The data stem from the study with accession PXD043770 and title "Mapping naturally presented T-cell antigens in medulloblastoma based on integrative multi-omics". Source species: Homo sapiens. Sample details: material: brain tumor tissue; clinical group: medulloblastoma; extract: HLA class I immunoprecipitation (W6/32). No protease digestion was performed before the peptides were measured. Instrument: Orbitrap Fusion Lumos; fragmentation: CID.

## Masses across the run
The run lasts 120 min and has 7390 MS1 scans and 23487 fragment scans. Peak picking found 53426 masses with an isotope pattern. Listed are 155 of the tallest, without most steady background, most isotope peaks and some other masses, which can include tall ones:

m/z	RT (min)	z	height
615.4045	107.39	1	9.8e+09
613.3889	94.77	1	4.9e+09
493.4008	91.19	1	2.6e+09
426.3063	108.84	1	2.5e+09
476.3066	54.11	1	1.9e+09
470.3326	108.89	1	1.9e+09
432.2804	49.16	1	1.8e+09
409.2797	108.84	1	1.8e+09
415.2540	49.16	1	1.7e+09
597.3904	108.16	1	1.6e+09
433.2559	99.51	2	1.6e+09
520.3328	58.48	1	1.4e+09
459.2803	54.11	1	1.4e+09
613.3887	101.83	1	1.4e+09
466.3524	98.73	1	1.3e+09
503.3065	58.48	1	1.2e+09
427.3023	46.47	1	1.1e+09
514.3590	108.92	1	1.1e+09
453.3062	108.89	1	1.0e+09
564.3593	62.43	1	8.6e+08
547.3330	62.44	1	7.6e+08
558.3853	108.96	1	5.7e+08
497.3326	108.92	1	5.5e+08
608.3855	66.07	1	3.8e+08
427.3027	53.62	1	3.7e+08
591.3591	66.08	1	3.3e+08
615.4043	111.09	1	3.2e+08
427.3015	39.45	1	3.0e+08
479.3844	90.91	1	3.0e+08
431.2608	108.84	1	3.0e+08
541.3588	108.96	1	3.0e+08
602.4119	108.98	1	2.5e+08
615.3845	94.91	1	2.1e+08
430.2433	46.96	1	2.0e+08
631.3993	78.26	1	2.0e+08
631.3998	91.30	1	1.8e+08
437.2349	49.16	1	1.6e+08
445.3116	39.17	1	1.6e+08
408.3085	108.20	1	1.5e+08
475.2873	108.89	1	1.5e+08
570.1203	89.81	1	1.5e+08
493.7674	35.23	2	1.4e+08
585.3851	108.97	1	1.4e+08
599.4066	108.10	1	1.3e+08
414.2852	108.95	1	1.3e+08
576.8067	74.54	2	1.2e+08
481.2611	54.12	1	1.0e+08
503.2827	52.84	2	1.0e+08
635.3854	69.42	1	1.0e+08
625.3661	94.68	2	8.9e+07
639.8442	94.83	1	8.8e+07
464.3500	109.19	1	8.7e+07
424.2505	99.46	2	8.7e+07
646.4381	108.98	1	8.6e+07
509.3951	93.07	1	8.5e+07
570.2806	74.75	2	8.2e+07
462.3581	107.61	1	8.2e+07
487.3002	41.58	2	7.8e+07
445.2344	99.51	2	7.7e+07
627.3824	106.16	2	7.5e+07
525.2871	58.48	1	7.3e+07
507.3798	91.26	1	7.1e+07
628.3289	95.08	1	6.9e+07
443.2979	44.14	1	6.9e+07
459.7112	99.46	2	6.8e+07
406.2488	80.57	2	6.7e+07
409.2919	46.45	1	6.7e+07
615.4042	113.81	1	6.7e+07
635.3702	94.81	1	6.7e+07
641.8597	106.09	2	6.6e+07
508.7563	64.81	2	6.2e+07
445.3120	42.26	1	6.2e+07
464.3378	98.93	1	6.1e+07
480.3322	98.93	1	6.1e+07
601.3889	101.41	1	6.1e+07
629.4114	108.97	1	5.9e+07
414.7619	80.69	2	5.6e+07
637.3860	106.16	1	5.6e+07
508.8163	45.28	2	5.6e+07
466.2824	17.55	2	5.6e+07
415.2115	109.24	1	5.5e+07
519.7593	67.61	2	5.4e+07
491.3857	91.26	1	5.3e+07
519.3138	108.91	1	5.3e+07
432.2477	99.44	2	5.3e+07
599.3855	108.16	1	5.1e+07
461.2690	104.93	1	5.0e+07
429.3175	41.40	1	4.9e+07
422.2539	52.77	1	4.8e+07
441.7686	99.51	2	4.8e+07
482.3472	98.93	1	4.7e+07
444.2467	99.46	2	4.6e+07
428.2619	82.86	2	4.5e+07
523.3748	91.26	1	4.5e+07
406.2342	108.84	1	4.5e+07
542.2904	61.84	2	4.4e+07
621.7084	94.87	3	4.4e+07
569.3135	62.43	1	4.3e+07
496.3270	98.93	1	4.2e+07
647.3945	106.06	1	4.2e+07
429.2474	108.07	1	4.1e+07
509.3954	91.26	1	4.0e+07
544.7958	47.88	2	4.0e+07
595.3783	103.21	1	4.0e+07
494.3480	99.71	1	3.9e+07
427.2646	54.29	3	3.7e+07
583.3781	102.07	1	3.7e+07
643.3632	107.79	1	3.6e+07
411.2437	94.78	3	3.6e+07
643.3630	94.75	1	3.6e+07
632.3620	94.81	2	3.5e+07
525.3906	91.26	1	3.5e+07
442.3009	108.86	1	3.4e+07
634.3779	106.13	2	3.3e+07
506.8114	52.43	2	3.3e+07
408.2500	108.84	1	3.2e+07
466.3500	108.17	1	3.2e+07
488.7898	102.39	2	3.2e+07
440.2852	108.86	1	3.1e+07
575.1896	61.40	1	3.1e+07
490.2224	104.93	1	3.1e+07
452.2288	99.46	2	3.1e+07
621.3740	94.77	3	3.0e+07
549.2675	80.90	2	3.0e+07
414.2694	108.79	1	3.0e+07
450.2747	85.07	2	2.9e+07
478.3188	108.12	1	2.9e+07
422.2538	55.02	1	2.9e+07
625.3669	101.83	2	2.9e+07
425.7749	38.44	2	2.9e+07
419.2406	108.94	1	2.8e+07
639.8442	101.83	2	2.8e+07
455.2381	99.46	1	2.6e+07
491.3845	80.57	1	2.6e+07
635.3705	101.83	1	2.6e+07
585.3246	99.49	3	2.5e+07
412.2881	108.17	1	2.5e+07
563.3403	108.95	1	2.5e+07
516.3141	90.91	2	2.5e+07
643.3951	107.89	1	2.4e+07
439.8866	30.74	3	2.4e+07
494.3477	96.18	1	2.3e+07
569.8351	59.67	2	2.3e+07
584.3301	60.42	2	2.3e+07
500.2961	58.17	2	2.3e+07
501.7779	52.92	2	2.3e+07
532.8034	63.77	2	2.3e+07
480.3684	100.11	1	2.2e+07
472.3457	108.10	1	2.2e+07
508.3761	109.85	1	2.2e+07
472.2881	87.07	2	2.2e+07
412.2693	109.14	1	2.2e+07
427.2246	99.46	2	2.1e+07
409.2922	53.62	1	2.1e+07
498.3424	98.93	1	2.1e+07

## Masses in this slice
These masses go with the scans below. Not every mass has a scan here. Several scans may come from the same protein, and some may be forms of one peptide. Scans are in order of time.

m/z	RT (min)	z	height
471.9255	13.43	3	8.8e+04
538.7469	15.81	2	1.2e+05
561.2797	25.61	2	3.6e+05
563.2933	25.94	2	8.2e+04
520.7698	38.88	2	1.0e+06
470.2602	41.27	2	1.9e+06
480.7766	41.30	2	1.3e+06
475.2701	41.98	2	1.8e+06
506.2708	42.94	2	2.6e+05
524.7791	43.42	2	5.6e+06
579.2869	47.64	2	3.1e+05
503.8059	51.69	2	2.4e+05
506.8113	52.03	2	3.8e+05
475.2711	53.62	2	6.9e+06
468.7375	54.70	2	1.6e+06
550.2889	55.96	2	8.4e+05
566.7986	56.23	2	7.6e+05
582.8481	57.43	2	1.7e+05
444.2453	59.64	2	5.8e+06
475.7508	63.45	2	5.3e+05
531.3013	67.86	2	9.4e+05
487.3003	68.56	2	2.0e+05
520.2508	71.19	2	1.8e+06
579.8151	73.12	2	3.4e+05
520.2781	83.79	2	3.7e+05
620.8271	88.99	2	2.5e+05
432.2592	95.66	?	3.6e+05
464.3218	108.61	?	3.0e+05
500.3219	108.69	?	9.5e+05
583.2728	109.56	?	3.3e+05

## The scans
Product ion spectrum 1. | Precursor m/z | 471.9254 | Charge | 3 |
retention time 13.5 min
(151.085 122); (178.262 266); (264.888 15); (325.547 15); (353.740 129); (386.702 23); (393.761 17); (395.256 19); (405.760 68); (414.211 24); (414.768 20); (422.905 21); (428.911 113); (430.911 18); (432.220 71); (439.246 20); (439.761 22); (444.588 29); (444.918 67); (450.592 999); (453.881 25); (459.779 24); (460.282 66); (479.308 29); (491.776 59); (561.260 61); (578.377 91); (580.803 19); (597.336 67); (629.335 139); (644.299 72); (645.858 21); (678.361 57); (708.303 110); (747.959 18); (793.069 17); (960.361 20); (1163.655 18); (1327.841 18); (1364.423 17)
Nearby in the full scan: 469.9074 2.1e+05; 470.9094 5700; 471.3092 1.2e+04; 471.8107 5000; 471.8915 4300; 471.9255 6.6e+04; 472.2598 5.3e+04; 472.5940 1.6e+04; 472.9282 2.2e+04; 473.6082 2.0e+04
Ions assigned: y3 +QRE = 432.22, y4 +E = 561.26, y5 +M[Oxidation] = 708.30, y9(2+) = 580.80, y10(2+) +P = 629.34, b4 = 479.31, b5 +V = 578.38, b6(2+) +K = 353.74, b8(2+) +M[Oxidation]E = 491.78, y3-H2O = 414.21, y5-CH4SO = 644.30, y10-CH4SO(2+) = 597.34, p-CH4SO(3+) = 450.59
Assignment: RPPKVKM[Oxidation]EQRE [high, 99%]

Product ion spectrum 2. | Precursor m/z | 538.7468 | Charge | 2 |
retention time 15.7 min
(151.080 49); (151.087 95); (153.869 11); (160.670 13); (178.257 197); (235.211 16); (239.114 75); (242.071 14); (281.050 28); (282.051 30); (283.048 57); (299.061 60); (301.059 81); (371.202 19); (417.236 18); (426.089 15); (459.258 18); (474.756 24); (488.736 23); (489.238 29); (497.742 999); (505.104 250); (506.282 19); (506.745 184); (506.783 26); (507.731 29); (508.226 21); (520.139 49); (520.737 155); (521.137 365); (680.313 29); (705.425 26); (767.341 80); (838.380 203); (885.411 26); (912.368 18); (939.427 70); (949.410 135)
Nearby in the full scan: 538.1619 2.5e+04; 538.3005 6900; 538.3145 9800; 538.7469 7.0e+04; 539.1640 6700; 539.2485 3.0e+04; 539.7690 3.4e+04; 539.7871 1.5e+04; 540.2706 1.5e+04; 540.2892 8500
Ions assigned: y6 = 680.31, y7 +S = 767.34, y8 +A = 838.38, y9 +T = 939.43, b2 +HT = 239.11, b9-H2O = 912.37, p-CH4SO(2+) = 506.75
Assignment: HTASPTGM[Oxidation]MK [low, 55%] or HTASPTGMM[Oxidation]K [very low, 35%]

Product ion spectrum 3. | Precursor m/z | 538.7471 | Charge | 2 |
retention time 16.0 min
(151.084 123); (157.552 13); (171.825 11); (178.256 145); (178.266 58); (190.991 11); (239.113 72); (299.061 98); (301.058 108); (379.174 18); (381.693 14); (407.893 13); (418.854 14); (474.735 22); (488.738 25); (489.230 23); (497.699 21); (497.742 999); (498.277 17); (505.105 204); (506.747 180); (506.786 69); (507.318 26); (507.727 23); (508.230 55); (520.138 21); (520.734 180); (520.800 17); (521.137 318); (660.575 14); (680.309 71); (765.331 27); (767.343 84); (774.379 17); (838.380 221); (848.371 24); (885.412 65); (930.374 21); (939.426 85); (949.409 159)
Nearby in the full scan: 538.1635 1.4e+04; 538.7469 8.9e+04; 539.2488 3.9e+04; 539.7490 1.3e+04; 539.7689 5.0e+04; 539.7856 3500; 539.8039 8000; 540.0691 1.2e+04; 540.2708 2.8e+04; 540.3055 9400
Ions assigned: y6 = 680.31, y7 +S = 767.34, y8 +A = 838.38, y9 +T = 939.43, b2 +HT = 239.11, b9 = 930.37, y8-CH4SO = 774.38, b4-H2O = 379.17, b8-H2O = 765.33, p-CH4SO(2+) = 506.75
Assignment: HTASPTGMM[Oxidation]K [medium, 80%] or HTASPTGM[Oxidation]MK [very low, 20%]

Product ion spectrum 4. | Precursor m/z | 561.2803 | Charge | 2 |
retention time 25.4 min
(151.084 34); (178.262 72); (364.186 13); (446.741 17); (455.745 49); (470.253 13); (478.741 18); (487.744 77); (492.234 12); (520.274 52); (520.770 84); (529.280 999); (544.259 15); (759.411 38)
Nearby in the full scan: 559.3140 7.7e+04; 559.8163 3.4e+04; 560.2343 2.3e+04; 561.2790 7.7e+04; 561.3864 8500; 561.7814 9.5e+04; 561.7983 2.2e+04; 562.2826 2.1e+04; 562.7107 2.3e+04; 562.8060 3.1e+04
Ions assigned: none
Assignment: none found

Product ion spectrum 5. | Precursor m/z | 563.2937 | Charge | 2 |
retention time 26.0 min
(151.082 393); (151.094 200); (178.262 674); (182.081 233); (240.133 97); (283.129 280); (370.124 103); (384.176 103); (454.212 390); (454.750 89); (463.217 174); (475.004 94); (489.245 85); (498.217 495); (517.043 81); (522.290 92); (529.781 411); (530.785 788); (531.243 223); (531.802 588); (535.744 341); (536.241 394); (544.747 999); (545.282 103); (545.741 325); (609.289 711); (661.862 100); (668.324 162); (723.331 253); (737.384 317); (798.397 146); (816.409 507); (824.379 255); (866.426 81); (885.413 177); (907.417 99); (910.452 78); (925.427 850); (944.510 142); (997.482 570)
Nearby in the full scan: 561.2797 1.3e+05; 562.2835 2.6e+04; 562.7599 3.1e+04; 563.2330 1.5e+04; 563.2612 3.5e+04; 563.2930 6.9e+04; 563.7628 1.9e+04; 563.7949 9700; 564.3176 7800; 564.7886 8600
Ions assigned: y1 +Y = 182.08, y6 = 668.32, y8 +LE = 910.45, y9 +S = 997.48, b8 = 816.41, b9 +K = 944.51, b8-H2O = 798.40
Assignment: KSLEAASEKY [high, 99%]

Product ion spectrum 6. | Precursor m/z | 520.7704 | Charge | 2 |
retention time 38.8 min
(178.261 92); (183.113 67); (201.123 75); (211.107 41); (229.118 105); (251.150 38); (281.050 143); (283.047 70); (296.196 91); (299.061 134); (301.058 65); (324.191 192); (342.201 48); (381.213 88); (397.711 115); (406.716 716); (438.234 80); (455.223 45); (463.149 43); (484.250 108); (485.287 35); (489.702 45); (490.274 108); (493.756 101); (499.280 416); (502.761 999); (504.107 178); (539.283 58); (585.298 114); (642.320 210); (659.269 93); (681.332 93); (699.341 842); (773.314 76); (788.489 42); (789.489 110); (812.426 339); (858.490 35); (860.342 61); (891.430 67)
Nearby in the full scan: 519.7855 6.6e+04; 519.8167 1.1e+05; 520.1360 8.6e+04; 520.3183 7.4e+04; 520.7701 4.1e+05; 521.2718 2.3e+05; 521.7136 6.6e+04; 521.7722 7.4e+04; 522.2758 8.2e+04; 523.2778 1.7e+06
Ions assigned: y4 = 484.25, y5 +T = 585.30, y6 +G = 642.32, y7 +G = 699.34, y8 +I = 812.43, y8(2+) = 406.72, b2 +EV = 229.12, b3 +I = 342.20, b9(2+) = 455.22, y7-H2O = 681.33, y8-H2O(2+) = 397.71, b2-H2O = 211.11, b3-H2O = 324.19, b4-H2O = 381.21, b5-H2O = 438.23, b6-H2O = 539.28, b9-H2O = 891.43, a2 = 201.12
Assignment: EVIGGTNHTL [high, 99%]

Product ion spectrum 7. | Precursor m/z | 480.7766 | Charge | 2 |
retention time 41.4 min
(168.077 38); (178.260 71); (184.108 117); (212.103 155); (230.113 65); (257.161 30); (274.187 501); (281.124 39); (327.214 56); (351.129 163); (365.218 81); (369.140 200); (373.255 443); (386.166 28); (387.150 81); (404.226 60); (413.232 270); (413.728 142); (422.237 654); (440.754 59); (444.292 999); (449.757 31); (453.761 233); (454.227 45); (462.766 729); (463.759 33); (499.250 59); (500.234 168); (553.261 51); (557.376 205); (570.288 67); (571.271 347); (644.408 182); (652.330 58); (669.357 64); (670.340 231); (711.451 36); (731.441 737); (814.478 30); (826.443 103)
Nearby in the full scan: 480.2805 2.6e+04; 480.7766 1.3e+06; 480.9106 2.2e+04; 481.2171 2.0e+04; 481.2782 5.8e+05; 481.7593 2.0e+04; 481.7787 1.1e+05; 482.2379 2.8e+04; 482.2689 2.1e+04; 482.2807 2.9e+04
Ions assigned: y2 +RV = 274.19, y3 +V = 373.26, y4 +A = 444.29, y5 +L = 557.38, y6 +S = 644.41, y7 +S = 731.44, b2 +QT = 230.11, b8(2+) = 422.24, y2-NH3 = 257.16, y8-H2O = 814.48, b2-H2O = 212.10, b4-H2O = 386.17, b4-NH3 = 387.15, b5-H2O = 499.25, b5-NH3 = 500.23, b6-H2O = 570.29, b6-NH3 = 571.27, b7-H2O = 669.36, b7-NH3 = 670.34, b8-NH3 = 826.44, b8-H2O(2+) = 413.23, b8-NH3(2+) = 413.73, internal-AVR = 327.21
Assignment: QTSSLAVRV [high, 99%]

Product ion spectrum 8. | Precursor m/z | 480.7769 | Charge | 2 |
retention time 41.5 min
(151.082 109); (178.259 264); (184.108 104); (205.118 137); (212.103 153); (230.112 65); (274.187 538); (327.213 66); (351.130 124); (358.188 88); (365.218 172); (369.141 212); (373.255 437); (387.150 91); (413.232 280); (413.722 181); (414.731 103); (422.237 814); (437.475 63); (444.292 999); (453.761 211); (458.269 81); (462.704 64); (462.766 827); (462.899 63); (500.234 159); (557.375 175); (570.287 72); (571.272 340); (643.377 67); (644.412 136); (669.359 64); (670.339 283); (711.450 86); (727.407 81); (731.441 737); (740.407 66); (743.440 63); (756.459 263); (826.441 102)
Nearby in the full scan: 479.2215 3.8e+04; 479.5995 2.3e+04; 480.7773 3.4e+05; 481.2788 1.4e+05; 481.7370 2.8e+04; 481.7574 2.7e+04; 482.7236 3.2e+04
The same precursor as scan 7 and at about the same time. The peaks in common include that scan's b2, b8(2+), y2, y3, y4, y5, y6 and y7.
Ions assigned: y2 +RV = 274.19, y3 +V = 373.26, y4 +A = 444.29, y5 +L = 557.38, y6 +S = 644.41, y7 +S = 731.44, b2 +QT = 230.11, b8(2+) = 422.24, b2-H2O = 212.10, b4-NH3 = 387.15, b5-NH3 = 500.23, b6-H2O = 570.29, b6-NH3 = 571.27, b7-H2O = 669.36, b7-NH3 = 670.34, b8-NH3 = 826.44, b8-H2O(2+) = 413.23, b8-NH3(2+) = 413.72, internal-AVR = 327.21
Assignment: QTSSLAVRV [high, 99%]

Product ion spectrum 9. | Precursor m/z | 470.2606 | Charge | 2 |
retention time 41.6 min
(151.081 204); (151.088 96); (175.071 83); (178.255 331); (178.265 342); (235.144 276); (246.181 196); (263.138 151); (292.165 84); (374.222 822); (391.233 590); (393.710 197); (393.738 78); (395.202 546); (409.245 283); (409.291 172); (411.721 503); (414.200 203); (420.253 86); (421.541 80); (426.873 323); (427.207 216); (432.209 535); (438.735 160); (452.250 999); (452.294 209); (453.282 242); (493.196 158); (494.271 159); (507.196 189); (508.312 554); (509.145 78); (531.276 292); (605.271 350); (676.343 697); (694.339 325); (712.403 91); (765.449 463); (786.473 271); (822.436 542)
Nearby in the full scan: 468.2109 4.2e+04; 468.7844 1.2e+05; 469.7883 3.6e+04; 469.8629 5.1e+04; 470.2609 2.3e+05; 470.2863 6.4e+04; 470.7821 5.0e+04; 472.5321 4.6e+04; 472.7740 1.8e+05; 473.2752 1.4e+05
Ions assigned: y2 +KV = 246.18, y3 +Y = 409.25, y4 +V = 508.31, y7 +SGI = 765.45, b2 +SS = 175.07, b5 +SGI = 432.21, b6 +V = 531.28, b7 +Y = 694.34, b8 +K = 822.44, b8(2+) = 411.72, y3-H2O = 391.23, y7-H2O(2+) = 374.22, b5-H2O = 414.20, internal-VY-CO = 235.14, internal-VY = 263.14, internal-YK = 292.17
Assignment: SSSGIVYKV [high, 99%]

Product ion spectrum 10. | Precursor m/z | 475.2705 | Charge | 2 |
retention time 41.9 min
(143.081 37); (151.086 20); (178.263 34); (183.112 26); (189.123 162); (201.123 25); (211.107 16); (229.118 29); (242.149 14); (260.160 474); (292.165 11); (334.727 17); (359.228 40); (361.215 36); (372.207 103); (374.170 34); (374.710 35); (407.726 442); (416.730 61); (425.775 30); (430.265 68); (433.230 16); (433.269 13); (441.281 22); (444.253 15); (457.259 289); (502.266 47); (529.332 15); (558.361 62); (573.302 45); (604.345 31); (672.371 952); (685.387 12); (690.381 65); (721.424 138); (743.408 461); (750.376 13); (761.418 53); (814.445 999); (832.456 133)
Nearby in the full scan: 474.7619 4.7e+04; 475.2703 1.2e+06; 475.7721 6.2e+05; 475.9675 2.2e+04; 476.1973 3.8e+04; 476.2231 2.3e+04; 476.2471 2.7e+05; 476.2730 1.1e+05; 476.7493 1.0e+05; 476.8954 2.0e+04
Ions assigned: y2 +AV = 189.12, y3 +A = 260.16, y4 +V = 359.23, y5 +A = 430.27, y6 +K = 558.36, y7 +Y = 721.42, y7(2+) = 361.22, b2 +EV = 229.12, b6 = 690.38, b7 +A = 761.42, b8 +A = 832.46, b8(2+) = 416.73, y3-H2O = 242.15, b2-H2O = 211.11, b3-H2O = 374.17, b4-H2O = 502.27, b5-H2O = 573.30, b6-H2O = 672.37, b7-H2O = 743.41, b7-H2O(2+) = 372.21, b8-H2O = 814.45, b8-H2O(2+) = 407.73, a2 = 201.12, internal-AA = 143.08, internal-YK = 292.17
Assignment: EVYKAVAAV [high, 99%]

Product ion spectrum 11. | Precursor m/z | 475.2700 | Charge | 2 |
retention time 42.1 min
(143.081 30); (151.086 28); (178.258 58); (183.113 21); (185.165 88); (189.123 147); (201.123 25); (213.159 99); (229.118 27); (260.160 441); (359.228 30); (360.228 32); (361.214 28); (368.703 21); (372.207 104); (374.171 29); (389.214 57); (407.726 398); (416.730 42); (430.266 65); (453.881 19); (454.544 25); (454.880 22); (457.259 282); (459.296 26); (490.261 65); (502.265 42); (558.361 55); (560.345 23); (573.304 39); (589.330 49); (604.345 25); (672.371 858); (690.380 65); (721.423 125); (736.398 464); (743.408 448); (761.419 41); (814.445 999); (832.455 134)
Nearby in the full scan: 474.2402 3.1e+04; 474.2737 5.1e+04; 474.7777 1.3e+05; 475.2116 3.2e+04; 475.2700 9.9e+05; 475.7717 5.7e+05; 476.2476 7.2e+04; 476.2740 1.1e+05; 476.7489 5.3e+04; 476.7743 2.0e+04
The same precursor as scan 10 and at about the same time. The peaks in common include that scan's b8(2+), y2, y3, y4, y5, y6, y7 and y7(2+).
Ions assigned: y2 +AV = 189.12, y3 +A = 260.16, y4 +V = 359.23, y5 +A = 430.27, y6 +K = 558.36, y7 +Y = 721.42, y7(2+) = 361.21, b2 +EV = 229.12, b6 = 690.38, b7 +A = 761.42, b8 +A = 832.46, b8(2+) = 416.73, b3-H2O = 374.17, b4-H2O = 502.27, b5-H2O = 573.30, b6-H2O = 672.37, b7-H2O = 743.41, b7-H2O(2+) = 372.21, b8-H2O = 814.45, b8-H2O(2+) = 407.73, a2 = 201.12, internal-AA = 143.08
Assignment: EVYKAVAAV [high, 99%]

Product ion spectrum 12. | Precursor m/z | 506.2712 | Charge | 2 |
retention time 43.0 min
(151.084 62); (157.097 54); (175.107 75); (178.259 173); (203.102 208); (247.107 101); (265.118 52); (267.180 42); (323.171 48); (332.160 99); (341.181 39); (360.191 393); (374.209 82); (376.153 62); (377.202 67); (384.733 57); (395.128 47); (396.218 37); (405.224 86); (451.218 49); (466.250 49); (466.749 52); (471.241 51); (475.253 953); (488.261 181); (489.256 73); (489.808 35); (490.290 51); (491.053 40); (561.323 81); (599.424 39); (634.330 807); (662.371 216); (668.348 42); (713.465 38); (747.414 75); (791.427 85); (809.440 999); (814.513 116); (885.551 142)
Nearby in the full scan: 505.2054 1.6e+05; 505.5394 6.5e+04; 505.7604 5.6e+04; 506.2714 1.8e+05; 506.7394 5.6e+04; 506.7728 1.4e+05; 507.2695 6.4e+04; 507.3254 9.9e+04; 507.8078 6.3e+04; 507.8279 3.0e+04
Ions assigned: y3 +TEK = 377.20, y4 +L = 490.29, y5 +A = 561.32, y6 +T = 662.37, y7 +F = 809.44, y7(2+) = 405.22, b2 +TT = 203.10, b4 +FT = 451.22, y7-H2O = 791.43, y7-H2O(2+) = 396.22, b3-H2O = 332.16, a2 = 175.11
Assignment: TTFTALTEK [high, 99%]

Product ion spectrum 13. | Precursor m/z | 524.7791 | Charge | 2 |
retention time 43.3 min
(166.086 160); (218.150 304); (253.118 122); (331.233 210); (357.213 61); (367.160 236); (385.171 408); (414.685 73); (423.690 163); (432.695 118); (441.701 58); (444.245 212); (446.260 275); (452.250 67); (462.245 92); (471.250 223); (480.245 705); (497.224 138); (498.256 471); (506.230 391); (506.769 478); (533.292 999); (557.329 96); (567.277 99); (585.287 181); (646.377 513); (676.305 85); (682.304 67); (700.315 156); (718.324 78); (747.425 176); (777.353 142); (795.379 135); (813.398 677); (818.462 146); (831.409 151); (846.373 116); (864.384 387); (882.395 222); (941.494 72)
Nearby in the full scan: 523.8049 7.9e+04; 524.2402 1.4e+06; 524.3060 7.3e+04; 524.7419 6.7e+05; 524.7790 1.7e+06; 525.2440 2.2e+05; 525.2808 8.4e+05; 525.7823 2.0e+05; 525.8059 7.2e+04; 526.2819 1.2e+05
Ions assigned: y2 +KA = 218.15, y3 +I = 331.23, y4 +D = 446.26, y5 +S = 533.29, y6 +L = 646.38, y7 +T = 747.43, y8 +A = 818.46, b7 = 718.32, b8 +I = 831.41, b4-H2O = 385.17, b5-H2O = 498.26, b6-H2O = 585.29, b7-H2O = 700.32, b8-H2O = 813.40, b9-H2O = 941.49, b9-H2O(2+) = 471.25, internal-DIK = 357.21, internal-SDIK = 444.25
Assignment: ETATLSDIKA [high, 99%]

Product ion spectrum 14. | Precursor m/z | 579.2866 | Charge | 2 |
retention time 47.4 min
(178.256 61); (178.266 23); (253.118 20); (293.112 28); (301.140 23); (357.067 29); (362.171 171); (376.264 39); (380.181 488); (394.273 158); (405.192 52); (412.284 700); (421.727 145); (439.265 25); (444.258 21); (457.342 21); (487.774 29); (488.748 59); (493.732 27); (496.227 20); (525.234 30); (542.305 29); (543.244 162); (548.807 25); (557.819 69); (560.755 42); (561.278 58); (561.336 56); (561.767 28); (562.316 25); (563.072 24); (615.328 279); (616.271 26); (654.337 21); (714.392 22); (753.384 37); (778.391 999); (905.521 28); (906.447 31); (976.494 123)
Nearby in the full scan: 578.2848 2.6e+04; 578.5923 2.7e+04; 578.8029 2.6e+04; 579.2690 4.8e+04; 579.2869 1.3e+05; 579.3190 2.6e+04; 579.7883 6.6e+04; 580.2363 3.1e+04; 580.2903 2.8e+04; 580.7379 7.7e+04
Ions assigned: y3 +PTY = 380.18, y4 +Y = 543.24, y6 +PI = 753.38, b3 +RTM[Oxidation] = 405.19, b5 +PI = 615.33, b6 +Y = 778.39, b8 +PT = 976.49, b8(2+) = 488.75, y3-H2O = 362.17, y4-H2O = 525.23, b6-CH4SO = 714.39
Assignment: RTM[Oxidation]PIYPTY [high, 99%]

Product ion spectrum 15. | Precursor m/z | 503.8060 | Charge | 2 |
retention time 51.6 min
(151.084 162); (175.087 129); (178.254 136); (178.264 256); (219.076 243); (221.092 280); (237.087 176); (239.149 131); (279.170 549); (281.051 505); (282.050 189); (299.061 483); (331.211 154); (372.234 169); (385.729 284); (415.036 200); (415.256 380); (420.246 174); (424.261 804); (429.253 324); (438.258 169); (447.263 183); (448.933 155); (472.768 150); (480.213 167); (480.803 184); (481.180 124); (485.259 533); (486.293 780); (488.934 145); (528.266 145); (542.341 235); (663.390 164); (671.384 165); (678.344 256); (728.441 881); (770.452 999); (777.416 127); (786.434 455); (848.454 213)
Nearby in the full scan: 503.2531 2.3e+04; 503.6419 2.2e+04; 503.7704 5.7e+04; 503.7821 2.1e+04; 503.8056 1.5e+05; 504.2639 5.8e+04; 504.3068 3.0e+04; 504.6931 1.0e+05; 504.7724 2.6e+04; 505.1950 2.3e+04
Ions assigned: y2 +FL = 279.17, b3 +RSK = 372.23, b4 +G = 429.25, b5 +L = 542.34, b7 +SV = 728.44, b8(2+) +F = 438.26, y4-H2O = 447.26
Assignment: RSKGLSVFL [high, 99%]

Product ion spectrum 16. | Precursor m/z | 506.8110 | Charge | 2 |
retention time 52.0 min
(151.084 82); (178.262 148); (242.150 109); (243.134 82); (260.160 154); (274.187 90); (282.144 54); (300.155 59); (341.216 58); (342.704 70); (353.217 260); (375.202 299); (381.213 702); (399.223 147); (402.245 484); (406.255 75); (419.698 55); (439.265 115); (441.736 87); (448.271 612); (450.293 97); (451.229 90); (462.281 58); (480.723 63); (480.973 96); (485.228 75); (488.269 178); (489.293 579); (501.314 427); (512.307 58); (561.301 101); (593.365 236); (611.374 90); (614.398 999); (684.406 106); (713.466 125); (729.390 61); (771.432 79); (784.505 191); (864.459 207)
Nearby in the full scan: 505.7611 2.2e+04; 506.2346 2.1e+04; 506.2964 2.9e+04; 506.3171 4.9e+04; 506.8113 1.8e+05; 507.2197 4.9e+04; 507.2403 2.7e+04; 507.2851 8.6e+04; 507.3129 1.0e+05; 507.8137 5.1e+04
Ions assigned: y2 +RV = 274.19, y3 +Q = 402.25, y4 +V = 501.31, y5 +L = 614.40, y6 +V = 713.47, y7 +A = 784.51, b3 +EVA = 300.16, b4 +V = 399.22, b5 +L = 512.31, b6 +V = 611.37, b8(2+) +QR = 448.27, b3-H2O = 282.14, b4-H2O = 381.21, b6-H2O = 593.37, b8-H2O(2+) = 439.27, internal-LVQ = 341.22
Assignment: EVAVLVQRV [high, 99%]

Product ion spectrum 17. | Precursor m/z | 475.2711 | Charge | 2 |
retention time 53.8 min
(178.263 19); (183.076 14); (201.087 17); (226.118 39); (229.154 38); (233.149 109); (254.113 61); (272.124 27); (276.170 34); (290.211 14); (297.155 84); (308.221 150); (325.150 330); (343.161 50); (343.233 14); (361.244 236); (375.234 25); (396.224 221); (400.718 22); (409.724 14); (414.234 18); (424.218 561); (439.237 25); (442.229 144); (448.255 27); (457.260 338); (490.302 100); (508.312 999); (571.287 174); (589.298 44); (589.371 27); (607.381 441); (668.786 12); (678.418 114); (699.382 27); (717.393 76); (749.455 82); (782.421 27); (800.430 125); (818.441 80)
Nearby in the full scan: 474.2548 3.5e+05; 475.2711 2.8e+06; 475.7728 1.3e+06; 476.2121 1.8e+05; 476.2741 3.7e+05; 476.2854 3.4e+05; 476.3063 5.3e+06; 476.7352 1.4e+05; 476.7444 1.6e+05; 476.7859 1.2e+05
Ions assigned: y2 +TL = 233.15, y3 +K = 361.24, y4 +F = 508.31, y5 +V = 607.38, y6 +A = 678.42, y7 +A = 749.46, y7(2+) = 375.23, b2 +EA = 201.09, b3 +A = 272.12, b4 +A = 343.16, b5 +V = 442.23, b6 +F = 589.30, b7 +K = 717.39, b8 +T = 818.44, b8(2+) = 409.72, y3-H2O = 343.23, y4-H2O = 490.30, y5-H2O = 589.37, b2-H2O = 183.08, b3-H2O = 254.11, b4-H2O = 325.15, b5-H2O = 424.22, b6-H2O = 571.29, b7-H2O = 699.38, b8-H2O = 800.43, b8-H2O(2+) = 400.72, a5 = 414.23, internal-FK = 276.17
Assignment: EAAAVFKTL [high, 99%]

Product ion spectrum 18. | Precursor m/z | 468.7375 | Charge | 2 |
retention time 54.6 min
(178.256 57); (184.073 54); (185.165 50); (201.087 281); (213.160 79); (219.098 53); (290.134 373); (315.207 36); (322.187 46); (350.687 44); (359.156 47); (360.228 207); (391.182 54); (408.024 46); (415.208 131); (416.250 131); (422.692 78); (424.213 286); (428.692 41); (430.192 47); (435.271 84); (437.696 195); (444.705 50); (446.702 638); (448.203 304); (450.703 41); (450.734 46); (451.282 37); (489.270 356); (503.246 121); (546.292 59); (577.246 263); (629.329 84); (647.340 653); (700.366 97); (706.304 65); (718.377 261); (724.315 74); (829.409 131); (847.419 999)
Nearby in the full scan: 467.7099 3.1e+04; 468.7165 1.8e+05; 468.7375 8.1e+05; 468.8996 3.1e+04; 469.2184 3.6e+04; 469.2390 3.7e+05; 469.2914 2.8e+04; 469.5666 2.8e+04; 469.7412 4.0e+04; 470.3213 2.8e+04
Ions assigned: y2 +EA = 219.10, y3 +A = 290.13, y4 +T = 391.18, y5 +G = 448.20, y6 +E = 577.25, y7 +F = 724.32, b2 +LV = 213.16, b3 +F = 360.23, b4 +E = 489.27, b5 +G = 546.29, b6 +T = 647.34, b7 +A = 718.38, b8 +E = 847.42, y2-H2O = 201.09, y5-H2O = 430.19, y7-H2O = 706.30, b6-H2O = 629.33, b7-H2O = 700.37, b8-H2O = 829.41, a2 = 185.17, internal-EGTA = 359.16
Assignment: LVFEGTAEA [high, 99%]

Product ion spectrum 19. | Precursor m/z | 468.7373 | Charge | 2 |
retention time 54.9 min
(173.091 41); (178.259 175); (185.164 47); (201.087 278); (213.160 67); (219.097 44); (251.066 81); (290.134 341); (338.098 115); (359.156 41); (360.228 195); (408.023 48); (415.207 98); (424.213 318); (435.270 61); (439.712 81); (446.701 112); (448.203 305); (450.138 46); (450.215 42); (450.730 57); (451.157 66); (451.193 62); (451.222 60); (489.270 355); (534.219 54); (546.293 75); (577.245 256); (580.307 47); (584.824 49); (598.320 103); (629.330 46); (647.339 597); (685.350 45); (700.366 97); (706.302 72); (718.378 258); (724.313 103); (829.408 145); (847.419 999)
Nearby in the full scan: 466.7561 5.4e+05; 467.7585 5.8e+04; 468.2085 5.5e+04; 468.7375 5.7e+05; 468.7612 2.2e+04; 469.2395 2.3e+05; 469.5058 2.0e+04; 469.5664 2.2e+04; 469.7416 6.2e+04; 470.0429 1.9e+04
The same precursor as scan 18 and at about the same time. The peaks in common include that scan's b6, b7, b8, y2, y3, y5, y6 and y7.
Ions assigned: y2 +EA = 219.10, y3 +A = 290.13, y5 +GT = 448.20, y6 +E = 577.25, y7 +F = 724.31, b2 +LV = 213.16, b3 +F = 360.23, b4 +E = 489.27, b5 +G = 546.29, b6 +T = 647.34, b7 +A = 718.38, b8 +E = 847.42, y2-H2O = 201.09, y7-H2O = 706.30, b6-H2O = 629.33, b7-H2O = 700.37, b8-H2O = 829.41, a2 = 185.16, internal-TA = 173.09, internal-EGTA = 359.16
Assignment: LVFEGTAEA [high, 99%]

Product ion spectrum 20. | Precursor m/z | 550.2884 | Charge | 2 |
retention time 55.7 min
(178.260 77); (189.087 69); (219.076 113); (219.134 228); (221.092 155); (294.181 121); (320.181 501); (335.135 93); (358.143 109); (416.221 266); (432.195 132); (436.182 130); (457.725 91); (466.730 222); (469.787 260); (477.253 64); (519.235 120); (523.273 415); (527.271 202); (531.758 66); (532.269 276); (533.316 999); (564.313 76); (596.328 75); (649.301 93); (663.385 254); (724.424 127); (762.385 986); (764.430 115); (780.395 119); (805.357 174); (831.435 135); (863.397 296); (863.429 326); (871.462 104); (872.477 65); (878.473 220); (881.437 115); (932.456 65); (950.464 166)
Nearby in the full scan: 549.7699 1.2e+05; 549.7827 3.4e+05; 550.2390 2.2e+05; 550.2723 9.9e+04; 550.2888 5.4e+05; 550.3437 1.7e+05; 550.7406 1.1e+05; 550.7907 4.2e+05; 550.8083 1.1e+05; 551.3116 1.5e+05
Ions assigned: y2 +SL = 219.13, y3 +T = 320.18, y5 +YI = 596.33, y6 +K = 724.42, y7 +M[Oxidation] = 871.46, b6 = 780.40, b7 +T = 881.44, y8-NH3(2+) = 477.25, b3-H2O = 358.14, b5-H2O = 649.30, b6-H2O = 762.39, b7-H2O = 863.43, b8-H2O = 950.46
Assignment: EVM[Oxidation]KYITSL [high, 99%]

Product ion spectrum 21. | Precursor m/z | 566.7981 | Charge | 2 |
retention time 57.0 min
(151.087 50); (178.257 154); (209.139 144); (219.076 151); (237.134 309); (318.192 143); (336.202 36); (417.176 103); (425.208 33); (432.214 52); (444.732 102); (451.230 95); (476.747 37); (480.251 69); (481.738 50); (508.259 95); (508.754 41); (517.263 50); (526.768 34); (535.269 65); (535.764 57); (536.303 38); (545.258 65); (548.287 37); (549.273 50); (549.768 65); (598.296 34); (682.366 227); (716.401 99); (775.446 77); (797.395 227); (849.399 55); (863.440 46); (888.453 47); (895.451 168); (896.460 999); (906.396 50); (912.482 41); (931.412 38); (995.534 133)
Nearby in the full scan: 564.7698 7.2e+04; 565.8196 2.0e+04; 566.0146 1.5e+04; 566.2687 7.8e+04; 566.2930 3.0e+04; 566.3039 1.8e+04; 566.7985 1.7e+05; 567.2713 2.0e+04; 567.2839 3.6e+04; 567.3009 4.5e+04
Ions assigned: y5 = 682.37, y6 +D = 797.40, y7 +V = 896.46, y8 +V = 995.53, b2 +HV = 237.13, b3 +V = 336.20, b4 +D = 451.23, b5 +F = 598.30, b8(2+) +FNR = 508.26, b3-H2O = 318.19, a2 = 209.14
Assignment: HVVDFFNRV [high, 99%]

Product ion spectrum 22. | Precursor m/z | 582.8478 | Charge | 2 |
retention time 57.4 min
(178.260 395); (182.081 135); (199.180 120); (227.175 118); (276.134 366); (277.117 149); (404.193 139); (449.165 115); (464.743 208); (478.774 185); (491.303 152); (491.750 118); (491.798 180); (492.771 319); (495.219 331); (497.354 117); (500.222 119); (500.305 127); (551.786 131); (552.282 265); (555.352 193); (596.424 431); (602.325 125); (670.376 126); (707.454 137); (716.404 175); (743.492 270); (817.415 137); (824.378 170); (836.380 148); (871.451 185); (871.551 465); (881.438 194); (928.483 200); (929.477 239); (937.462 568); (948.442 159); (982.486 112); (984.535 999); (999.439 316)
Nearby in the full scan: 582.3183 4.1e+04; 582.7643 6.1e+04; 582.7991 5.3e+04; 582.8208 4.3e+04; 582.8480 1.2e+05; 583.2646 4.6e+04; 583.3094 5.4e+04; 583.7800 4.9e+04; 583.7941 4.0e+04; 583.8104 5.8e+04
Ions assigned: b4 = 497.35, b5 +V = 596.42, b6 +F = 743.49, b7 +Q = 871.55, b8(2+) +Q = 500.31, y2-H2O = 276.13, y2-NH3 = 277.12, y3-H2O = 404.19, b8-H2O(2+) = 491.30, b8-NH3(2+) = 491.80
Assignment: RVKLVFQQF [high, 99%]
Another precursor seems to contribute: KALELDSNLY (2+), giving y1 = 182.08, b5 = 555.35, b6 = 670.38, b8 = 871.45, b9 = 984.54

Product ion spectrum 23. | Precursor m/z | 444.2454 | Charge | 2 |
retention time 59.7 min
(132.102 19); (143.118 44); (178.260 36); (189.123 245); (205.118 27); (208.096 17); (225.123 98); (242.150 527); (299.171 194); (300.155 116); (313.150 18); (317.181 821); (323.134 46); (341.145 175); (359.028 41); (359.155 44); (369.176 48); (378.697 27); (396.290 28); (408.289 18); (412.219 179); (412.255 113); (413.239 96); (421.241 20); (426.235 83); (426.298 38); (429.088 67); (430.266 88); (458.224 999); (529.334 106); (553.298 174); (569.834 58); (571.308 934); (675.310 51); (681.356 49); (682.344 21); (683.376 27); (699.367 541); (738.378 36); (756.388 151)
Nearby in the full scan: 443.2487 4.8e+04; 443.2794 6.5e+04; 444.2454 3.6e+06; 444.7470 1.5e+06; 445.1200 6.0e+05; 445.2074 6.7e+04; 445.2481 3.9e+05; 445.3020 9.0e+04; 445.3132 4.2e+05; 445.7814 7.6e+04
Ions assigned: y1 +L = 132.10, y2 +G = 189.12, y3 +Q = 317.18, y4 +I = 430.27, y5 +V = 529.33, b4 = 359.16, b5 +V = 458.22, b6 +I = 571.31, b7 +Q = 699.37, b8 +G = 756.39, y3-H2O = 299.17, y3-NH3 = 300.16, y4-H2O = 412.26, y4-NH3 = 413.24, b4-H2O = 341.15, b6-H2O = 553.30, b7-H2O = 681.36, b7-NH3 = 682.34, b8-H2O = 738.38, internal-IQ = 242.15
Assignment: EASAVIQGL [high, 99%]

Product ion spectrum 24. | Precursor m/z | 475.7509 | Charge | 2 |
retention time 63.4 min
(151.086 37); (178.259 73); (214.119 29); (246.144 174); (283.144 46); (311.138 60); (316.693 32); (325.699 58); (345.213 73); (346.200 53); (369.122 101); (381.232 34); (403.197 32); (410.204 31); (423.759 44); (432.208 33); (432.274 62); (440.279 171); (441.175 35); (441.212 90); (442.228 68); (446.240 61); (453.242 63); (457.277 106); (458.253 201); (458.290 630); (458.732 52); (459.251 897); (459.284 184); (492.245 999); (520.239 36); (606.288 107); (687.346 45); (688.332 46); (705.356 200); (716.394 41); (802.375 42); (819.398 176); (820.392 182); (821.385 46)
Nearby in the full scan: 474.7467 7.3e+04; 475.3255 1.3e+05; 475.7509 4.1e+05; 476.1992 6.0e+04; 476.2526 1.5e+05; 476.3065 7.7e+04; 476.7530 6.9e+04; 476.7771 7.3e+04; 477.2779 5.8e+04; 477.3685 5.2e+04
Ions assigned: y2 +NL = 246.14, y3 +V = 345.21, y4 +N = 459.25, y7 +SGI = 716.39, b5 = 492.25, b6 +N = 606.29, b7 +V = 705.36, b8 +N = 819.40, y4-NH3 = 442.23, b7-H2O = 687.35, b7-NH3 = 688.33, b8-NH3 = 802.38, internal-NV = 214.12
Assignment: YASGINVNL [high, 98%]

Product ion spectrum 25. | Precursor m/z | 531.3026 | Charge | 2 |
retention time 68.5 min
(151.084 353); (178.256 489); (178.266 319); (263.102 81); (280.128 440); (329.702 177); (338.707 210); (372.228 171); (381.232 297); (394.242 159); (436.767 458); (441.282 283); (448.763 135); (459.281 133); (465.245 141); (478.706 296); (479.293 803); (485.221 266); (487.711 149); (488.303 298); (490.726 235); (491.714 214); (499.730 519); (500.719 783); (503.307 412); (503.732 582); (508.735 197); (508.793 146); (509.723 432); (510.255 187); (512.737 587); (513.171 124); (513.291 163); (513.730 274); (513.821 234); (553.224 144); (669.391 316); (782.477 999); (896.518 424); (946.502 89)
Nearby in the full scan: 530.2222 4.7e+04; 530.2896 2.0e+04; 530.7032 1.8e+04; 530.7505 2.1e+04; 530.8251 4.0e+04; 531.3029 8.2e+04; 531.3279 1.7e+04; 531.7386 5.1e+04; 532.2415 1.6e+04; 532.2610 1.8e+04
Ions assigned: y2 +NF = 280.13, b4 = 441.28, b6 +DI = 669.39, b7 +I = 782.48, b8 +N = 896.52, b8(2+) = 448.76, y2-NH3 = 263.10
Assignment: KVNVDIINF [medium, 70%]

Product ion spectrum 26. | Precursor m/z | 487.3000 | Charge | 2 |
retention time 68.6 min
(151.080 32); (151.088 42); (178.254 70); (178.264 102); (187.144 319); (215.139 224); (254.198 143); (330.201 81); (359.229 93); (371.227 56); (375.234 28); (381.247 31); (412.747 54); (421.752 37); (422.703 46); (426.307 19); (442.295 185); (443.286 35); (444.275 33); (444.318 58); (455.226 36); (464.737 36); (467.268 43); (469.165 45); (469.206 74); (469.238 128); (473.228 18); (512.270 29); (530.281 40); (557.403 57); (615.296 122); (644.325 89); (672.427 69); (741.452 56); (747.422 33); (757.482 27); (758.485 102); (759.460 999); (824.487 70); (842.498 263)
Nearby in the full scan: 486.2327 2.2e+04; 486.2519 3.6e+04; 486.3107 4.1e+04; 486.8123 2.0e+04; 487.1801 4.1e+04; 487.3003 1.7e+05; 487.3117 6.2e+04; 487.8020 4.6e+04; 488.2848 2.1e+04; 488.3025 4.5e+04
Ions assigned: y4 = 444.32, y5 +I = 557.40, y6 +D = 672.43, y7 +S = 759.46, b2 +TL = 215.14, b5 +SDI = 530.28, b8 +KAL = 842.50, b8(2+) = 421.75, y4-H2O = 426.31, y7-H2O = 741.45, y7-H2O(2+) = 371.23, b5-H2O = 512.27, b8-H2O = 824.49, b8-H2O(2+) = 412.75, a2 = 187.14
Assignment: TLSDIKALI [high, 99%]

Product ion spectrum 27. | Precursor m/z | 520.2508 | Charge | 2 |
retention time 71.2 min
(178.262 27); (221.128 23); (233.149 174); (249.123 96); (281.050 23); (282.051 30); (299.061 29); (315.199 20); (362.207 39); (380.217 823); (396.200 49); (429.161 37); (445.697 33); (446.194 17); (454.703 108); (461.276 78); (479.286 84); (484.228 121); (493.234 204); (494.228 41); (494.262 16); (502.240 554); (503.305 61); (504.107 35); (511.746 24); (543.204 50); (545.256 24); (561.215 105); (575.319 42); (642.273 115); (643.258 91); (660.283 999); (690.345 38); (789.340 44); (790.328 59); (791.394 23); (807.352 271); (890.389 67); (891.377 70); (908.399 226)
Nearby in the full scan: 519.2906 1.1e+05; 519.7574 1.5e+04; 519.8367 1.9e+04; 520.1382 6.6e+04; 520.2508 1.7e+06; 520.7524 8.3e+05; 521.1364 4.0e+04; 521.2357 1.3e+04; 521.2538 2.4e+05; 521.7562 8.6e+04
Ions assigned: y2 +TL = 233.15, y3 +F = 380.22, y4 +V = 479.29, b5 = 561.22, b6 +V = 660.28, b7 +F = 807.35, b8 +T = 908.40, y3-H2O = 362.21, y4-H2O = 461.28, y5-H2O = 575.32, y6-H2O = 690.35, y7-H2O = 791.39, b4-H2O = 429.16, b5-H2O = 543.20, b6-H2O = 642.27, b6-NH3 = 643.26, b7-H2O = 789.34, b7-NH3 = 790.33, b8-H2O = 890.39, b8-NH3 = 891.38, internal-FT-CO = 221.13, internal-FT = 249.12
Assignment: ETTDNVFTL [high, 99%]

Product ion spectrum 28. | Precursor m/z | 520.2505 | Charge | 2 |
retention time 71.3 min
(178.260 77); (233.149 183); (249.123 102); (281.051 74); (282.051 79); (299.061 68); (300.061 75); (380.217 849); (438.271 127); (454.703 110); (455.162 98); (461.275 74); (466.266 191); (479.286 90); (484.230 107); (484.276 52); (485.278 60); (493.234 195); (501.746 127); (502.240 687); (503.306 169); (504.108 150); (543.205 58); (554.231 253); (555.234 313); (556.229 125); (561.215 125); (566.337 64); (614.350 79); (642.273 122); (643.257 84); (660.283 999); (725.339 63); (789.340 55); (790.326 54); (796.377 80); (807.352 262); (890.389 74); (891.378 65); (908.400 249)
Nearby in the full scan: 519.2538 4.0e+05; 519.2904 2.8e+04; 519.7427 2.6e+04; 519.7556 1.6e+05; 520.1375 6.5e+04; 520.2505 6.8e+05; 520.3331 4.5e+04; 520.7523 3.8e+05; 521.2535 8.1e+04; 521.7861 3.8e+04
Same precursor as scan 27 and at about the same time. Recurring here: scan 27's b5, b6, b7, b8, y2, y3 and y4.
Ions assigned: y2 +TL = 233.15, y3 +F = 380.22, y4 +V = 479.29, b5 = 561.22, b6 +V = 660.28, b7 +F = 807.35, b8 +T = 908.40, y4-H2O = 461.28, b5-H2O = 543.21, b6-H2O = 642.27, b6-NH3 = 643.26, b7-H2O = 789.34, b7-NH3 = 790.33, b8-H2O = 890.39, b8-NH3 = 891.38, internal-FT = 249.12
Assignment: ETTDNVFTL [high, 99%]

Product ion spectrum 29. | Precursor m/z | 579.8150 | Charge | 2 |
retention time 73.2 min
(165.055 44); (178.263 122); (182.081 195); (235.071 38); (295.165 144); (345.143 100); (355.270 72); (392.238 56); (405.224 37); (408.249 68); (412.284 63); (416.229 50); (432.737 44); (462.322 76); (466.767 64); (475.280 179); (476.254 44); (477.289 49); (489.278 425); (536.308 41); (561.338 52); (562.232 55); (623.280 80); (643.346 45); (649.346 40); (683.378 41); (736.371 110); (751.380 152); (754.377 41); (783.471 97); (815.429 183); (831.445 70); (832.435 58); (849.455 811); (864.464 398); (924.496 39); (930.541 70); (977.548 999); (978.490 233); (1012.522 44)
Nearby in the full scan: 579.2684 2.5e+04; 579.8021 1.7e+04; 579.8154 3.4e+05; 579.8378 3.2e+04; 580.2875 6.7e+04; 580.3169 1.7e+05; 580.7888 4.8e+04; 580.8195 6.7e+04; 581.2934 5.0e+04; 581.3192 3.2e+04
Ions assigned: y1 +Y = 182.08, y2 +L = 295.17, y3 +L = 408.25, y5 +M[Oxidation]K = 683.38, b4 = 476.25, b5 +M[Oxidation] = 623.28, b6 +K = 751.38, b7 +L = 864.46, b7(2+) = 432.74, b8 +L = 977.55, b8(2+) = 489.28, internal-KLL = 355.27
Assignment: IQFSM[Oxidation]KLLY [high, 99%]

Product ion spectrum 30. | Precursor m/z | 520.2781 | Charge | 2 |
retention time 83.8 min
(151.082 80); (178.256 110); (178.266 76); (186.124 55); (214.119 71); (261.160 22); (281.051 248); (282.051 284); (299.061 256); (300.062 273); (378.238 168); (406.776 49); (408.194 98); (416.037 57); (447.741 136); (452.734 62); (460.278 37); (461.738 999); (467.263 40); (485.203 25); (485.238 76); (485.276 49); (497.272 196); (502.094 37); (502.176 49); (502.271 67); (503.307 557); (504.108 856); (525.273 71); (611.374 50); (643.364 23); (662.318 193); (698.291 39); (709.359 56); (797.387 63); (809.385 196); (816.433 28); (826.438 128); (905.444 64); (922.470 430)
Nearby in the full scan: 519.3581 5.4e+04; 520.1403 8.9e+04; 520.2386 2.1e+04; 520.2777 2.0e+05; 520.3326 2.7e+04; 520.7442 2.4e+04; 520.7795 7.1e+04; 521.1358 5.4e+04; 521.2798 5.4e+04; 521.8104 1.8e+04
Ions assigned: y3 +FLV = 378.24, y4 +M[Oxidation] = 525.27, y7 +TSI = 826.44, b2 +NV = 214.12, b6 = 662.32, b7 +F = 809.39, b8 +L = 922.47, b5-H2O = 497.27, b8-NH3 = 905.44, a2 = 186.12, internal-IM[Oxidation]F = 408.19
Assignment: NVTSIM[Oxidation]FLV [high, 99%]

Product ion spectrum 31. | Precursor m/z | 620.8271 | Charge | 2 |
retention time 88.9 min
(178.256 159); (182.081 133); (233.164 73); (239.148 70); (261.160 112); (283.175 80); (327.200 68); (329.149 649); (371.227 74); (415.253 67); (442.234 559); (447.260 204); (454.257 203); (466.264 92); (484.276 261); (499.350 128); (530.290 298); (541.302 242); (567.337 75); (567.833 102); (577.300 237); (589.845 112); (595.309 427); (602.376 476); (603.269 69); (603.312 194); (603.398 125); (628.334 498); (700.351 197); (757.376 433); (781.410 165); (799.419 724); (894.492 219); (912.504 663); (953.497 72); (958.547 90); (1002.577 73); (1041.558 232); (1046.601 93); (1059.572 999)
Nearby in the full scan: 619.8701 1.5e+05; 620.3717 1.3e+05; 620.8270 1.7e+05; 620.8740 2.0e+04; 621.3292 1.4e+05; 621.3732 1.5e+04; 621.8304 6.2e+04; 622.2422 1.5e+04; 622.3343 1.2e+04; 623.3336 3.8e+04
Ions assigned: y1 +Y = 182.08, y2 +F = 329.15, y3 +L = 442.23, y4 +V = 541.30, y5 +S = 628.33, y6 +E = 757.38, y8 +PV = 953.50, b5 = 484.28, b7 +ES = 700.35, b8 +V = 799.42, b9 +L = 912.50, b10 +F = 1059.57, b5-H2O = 466.26, b6-H2O = 595.31, b8-H2O = 781.41, b9-H2O = 894.49, b10-H2O = 1041.56, internal-LF-CO = 233.16, internal-LF = 261.16, internal-SVLF = 447.26
Assignment: LSSPVESVLFY [high, 99%]

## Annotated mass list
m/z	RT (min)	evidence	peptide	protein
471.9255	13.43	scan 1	RPPKVKM[Oxidation]EQRE	DNAJC8
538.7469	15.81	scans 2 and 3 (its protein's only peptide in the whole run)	HTASPTGMM[Oxidation]K (site uncertain)	SEC24D (rests on one peptide)
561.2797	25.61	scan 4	unknown	-
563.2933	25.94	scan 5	KSLEAASEKY	TPM4
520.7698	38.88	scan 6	EVIGGTNHTL	ZNFX1
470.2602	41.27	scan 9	SSSGIVYKV	ZNFX1
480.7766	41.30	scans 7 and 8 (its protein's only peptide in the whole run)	QTSSLAVRV	SCYL2 (rests on one peptide)
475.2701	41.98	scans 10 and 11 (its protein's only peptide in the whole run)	EVYKAVAAV	PIGS (rests on one peptide)
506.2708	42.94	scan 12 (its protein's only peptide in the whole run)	TTFTALTEK	FGF1 (rests on one peptide)
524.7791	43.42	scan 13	ETATLSDIKA	ACTN4
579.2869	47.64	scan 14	RTM[Oxidation]PIYPTY	ZNFX1
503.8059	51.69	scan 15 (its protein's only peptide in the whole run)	RSKGLSVFL	GPNMB (rests on one peptide)
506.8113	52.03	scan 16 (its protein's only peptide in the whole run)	EVAVLVQRV	PTAR1 (rests on one peptide)
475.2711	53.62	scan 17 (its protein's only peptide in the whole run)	EAAAVFKTL	BBS7 (rests on one peptide)
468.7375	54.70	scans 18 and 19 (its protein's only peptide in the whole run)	LVFEGTAEA	TRAM1L1 (rests on one peptide)
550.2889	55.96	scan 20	EVM[Oxidation]KYITSL	MTHFD1
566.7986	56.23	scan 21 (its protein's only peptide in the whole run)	HVVDFFNRV	MOB3A (rests on one peptide)
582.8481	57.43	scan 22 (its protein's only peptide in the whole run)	RVKLVFQQF	C1R (rests on one peptide)
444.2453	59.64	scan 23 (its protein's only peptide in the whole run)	EASAVIQGL	WDR75 (rests on one peptide)
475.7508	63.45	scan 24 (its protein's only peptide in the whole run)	YASGINVNL	TMEM131L (rests on one peptide)
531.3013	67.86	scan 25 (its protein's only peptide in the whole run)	KVNVDIINF (uncertain)	PSMD4 (or a close relative), if the peptide is right (rests on one peptide)
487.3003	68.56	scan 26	TLSDIKALI	ACTN4
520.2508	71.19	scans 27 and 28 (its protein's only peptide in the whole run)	ETTDNVFTL	RRM2B (rests on one peptide)
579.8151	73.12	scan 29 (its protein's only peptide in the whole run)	IQFSM[Oxidation]KLLY	SSPN (rests on one peptide)
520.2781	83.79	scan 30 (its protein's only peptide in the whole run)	NVTSIM[Oxidation]FLV	GNA11 (or a close relative) (rests on one peptide)
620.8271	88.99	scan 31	LSSPVESVLFY	JUP
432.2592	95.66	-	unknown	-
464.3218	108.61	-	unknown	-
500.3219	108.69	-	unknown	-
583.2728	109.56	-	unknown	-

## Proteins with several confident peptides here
- Scans 6, 9 and 14: 3 peptides of NFX1-type zinc finger-containing protein 1 (ZNFX1, Q9P2E3). These scans cover residues 334-342, 422-430 and 1874-1883 of its 1918 residues.
- Scans 13 and 26: 2 peptides of Alpha-actinin-4 (ACTN4, O43707). These scans cover residues 442-453 of its 911 residues.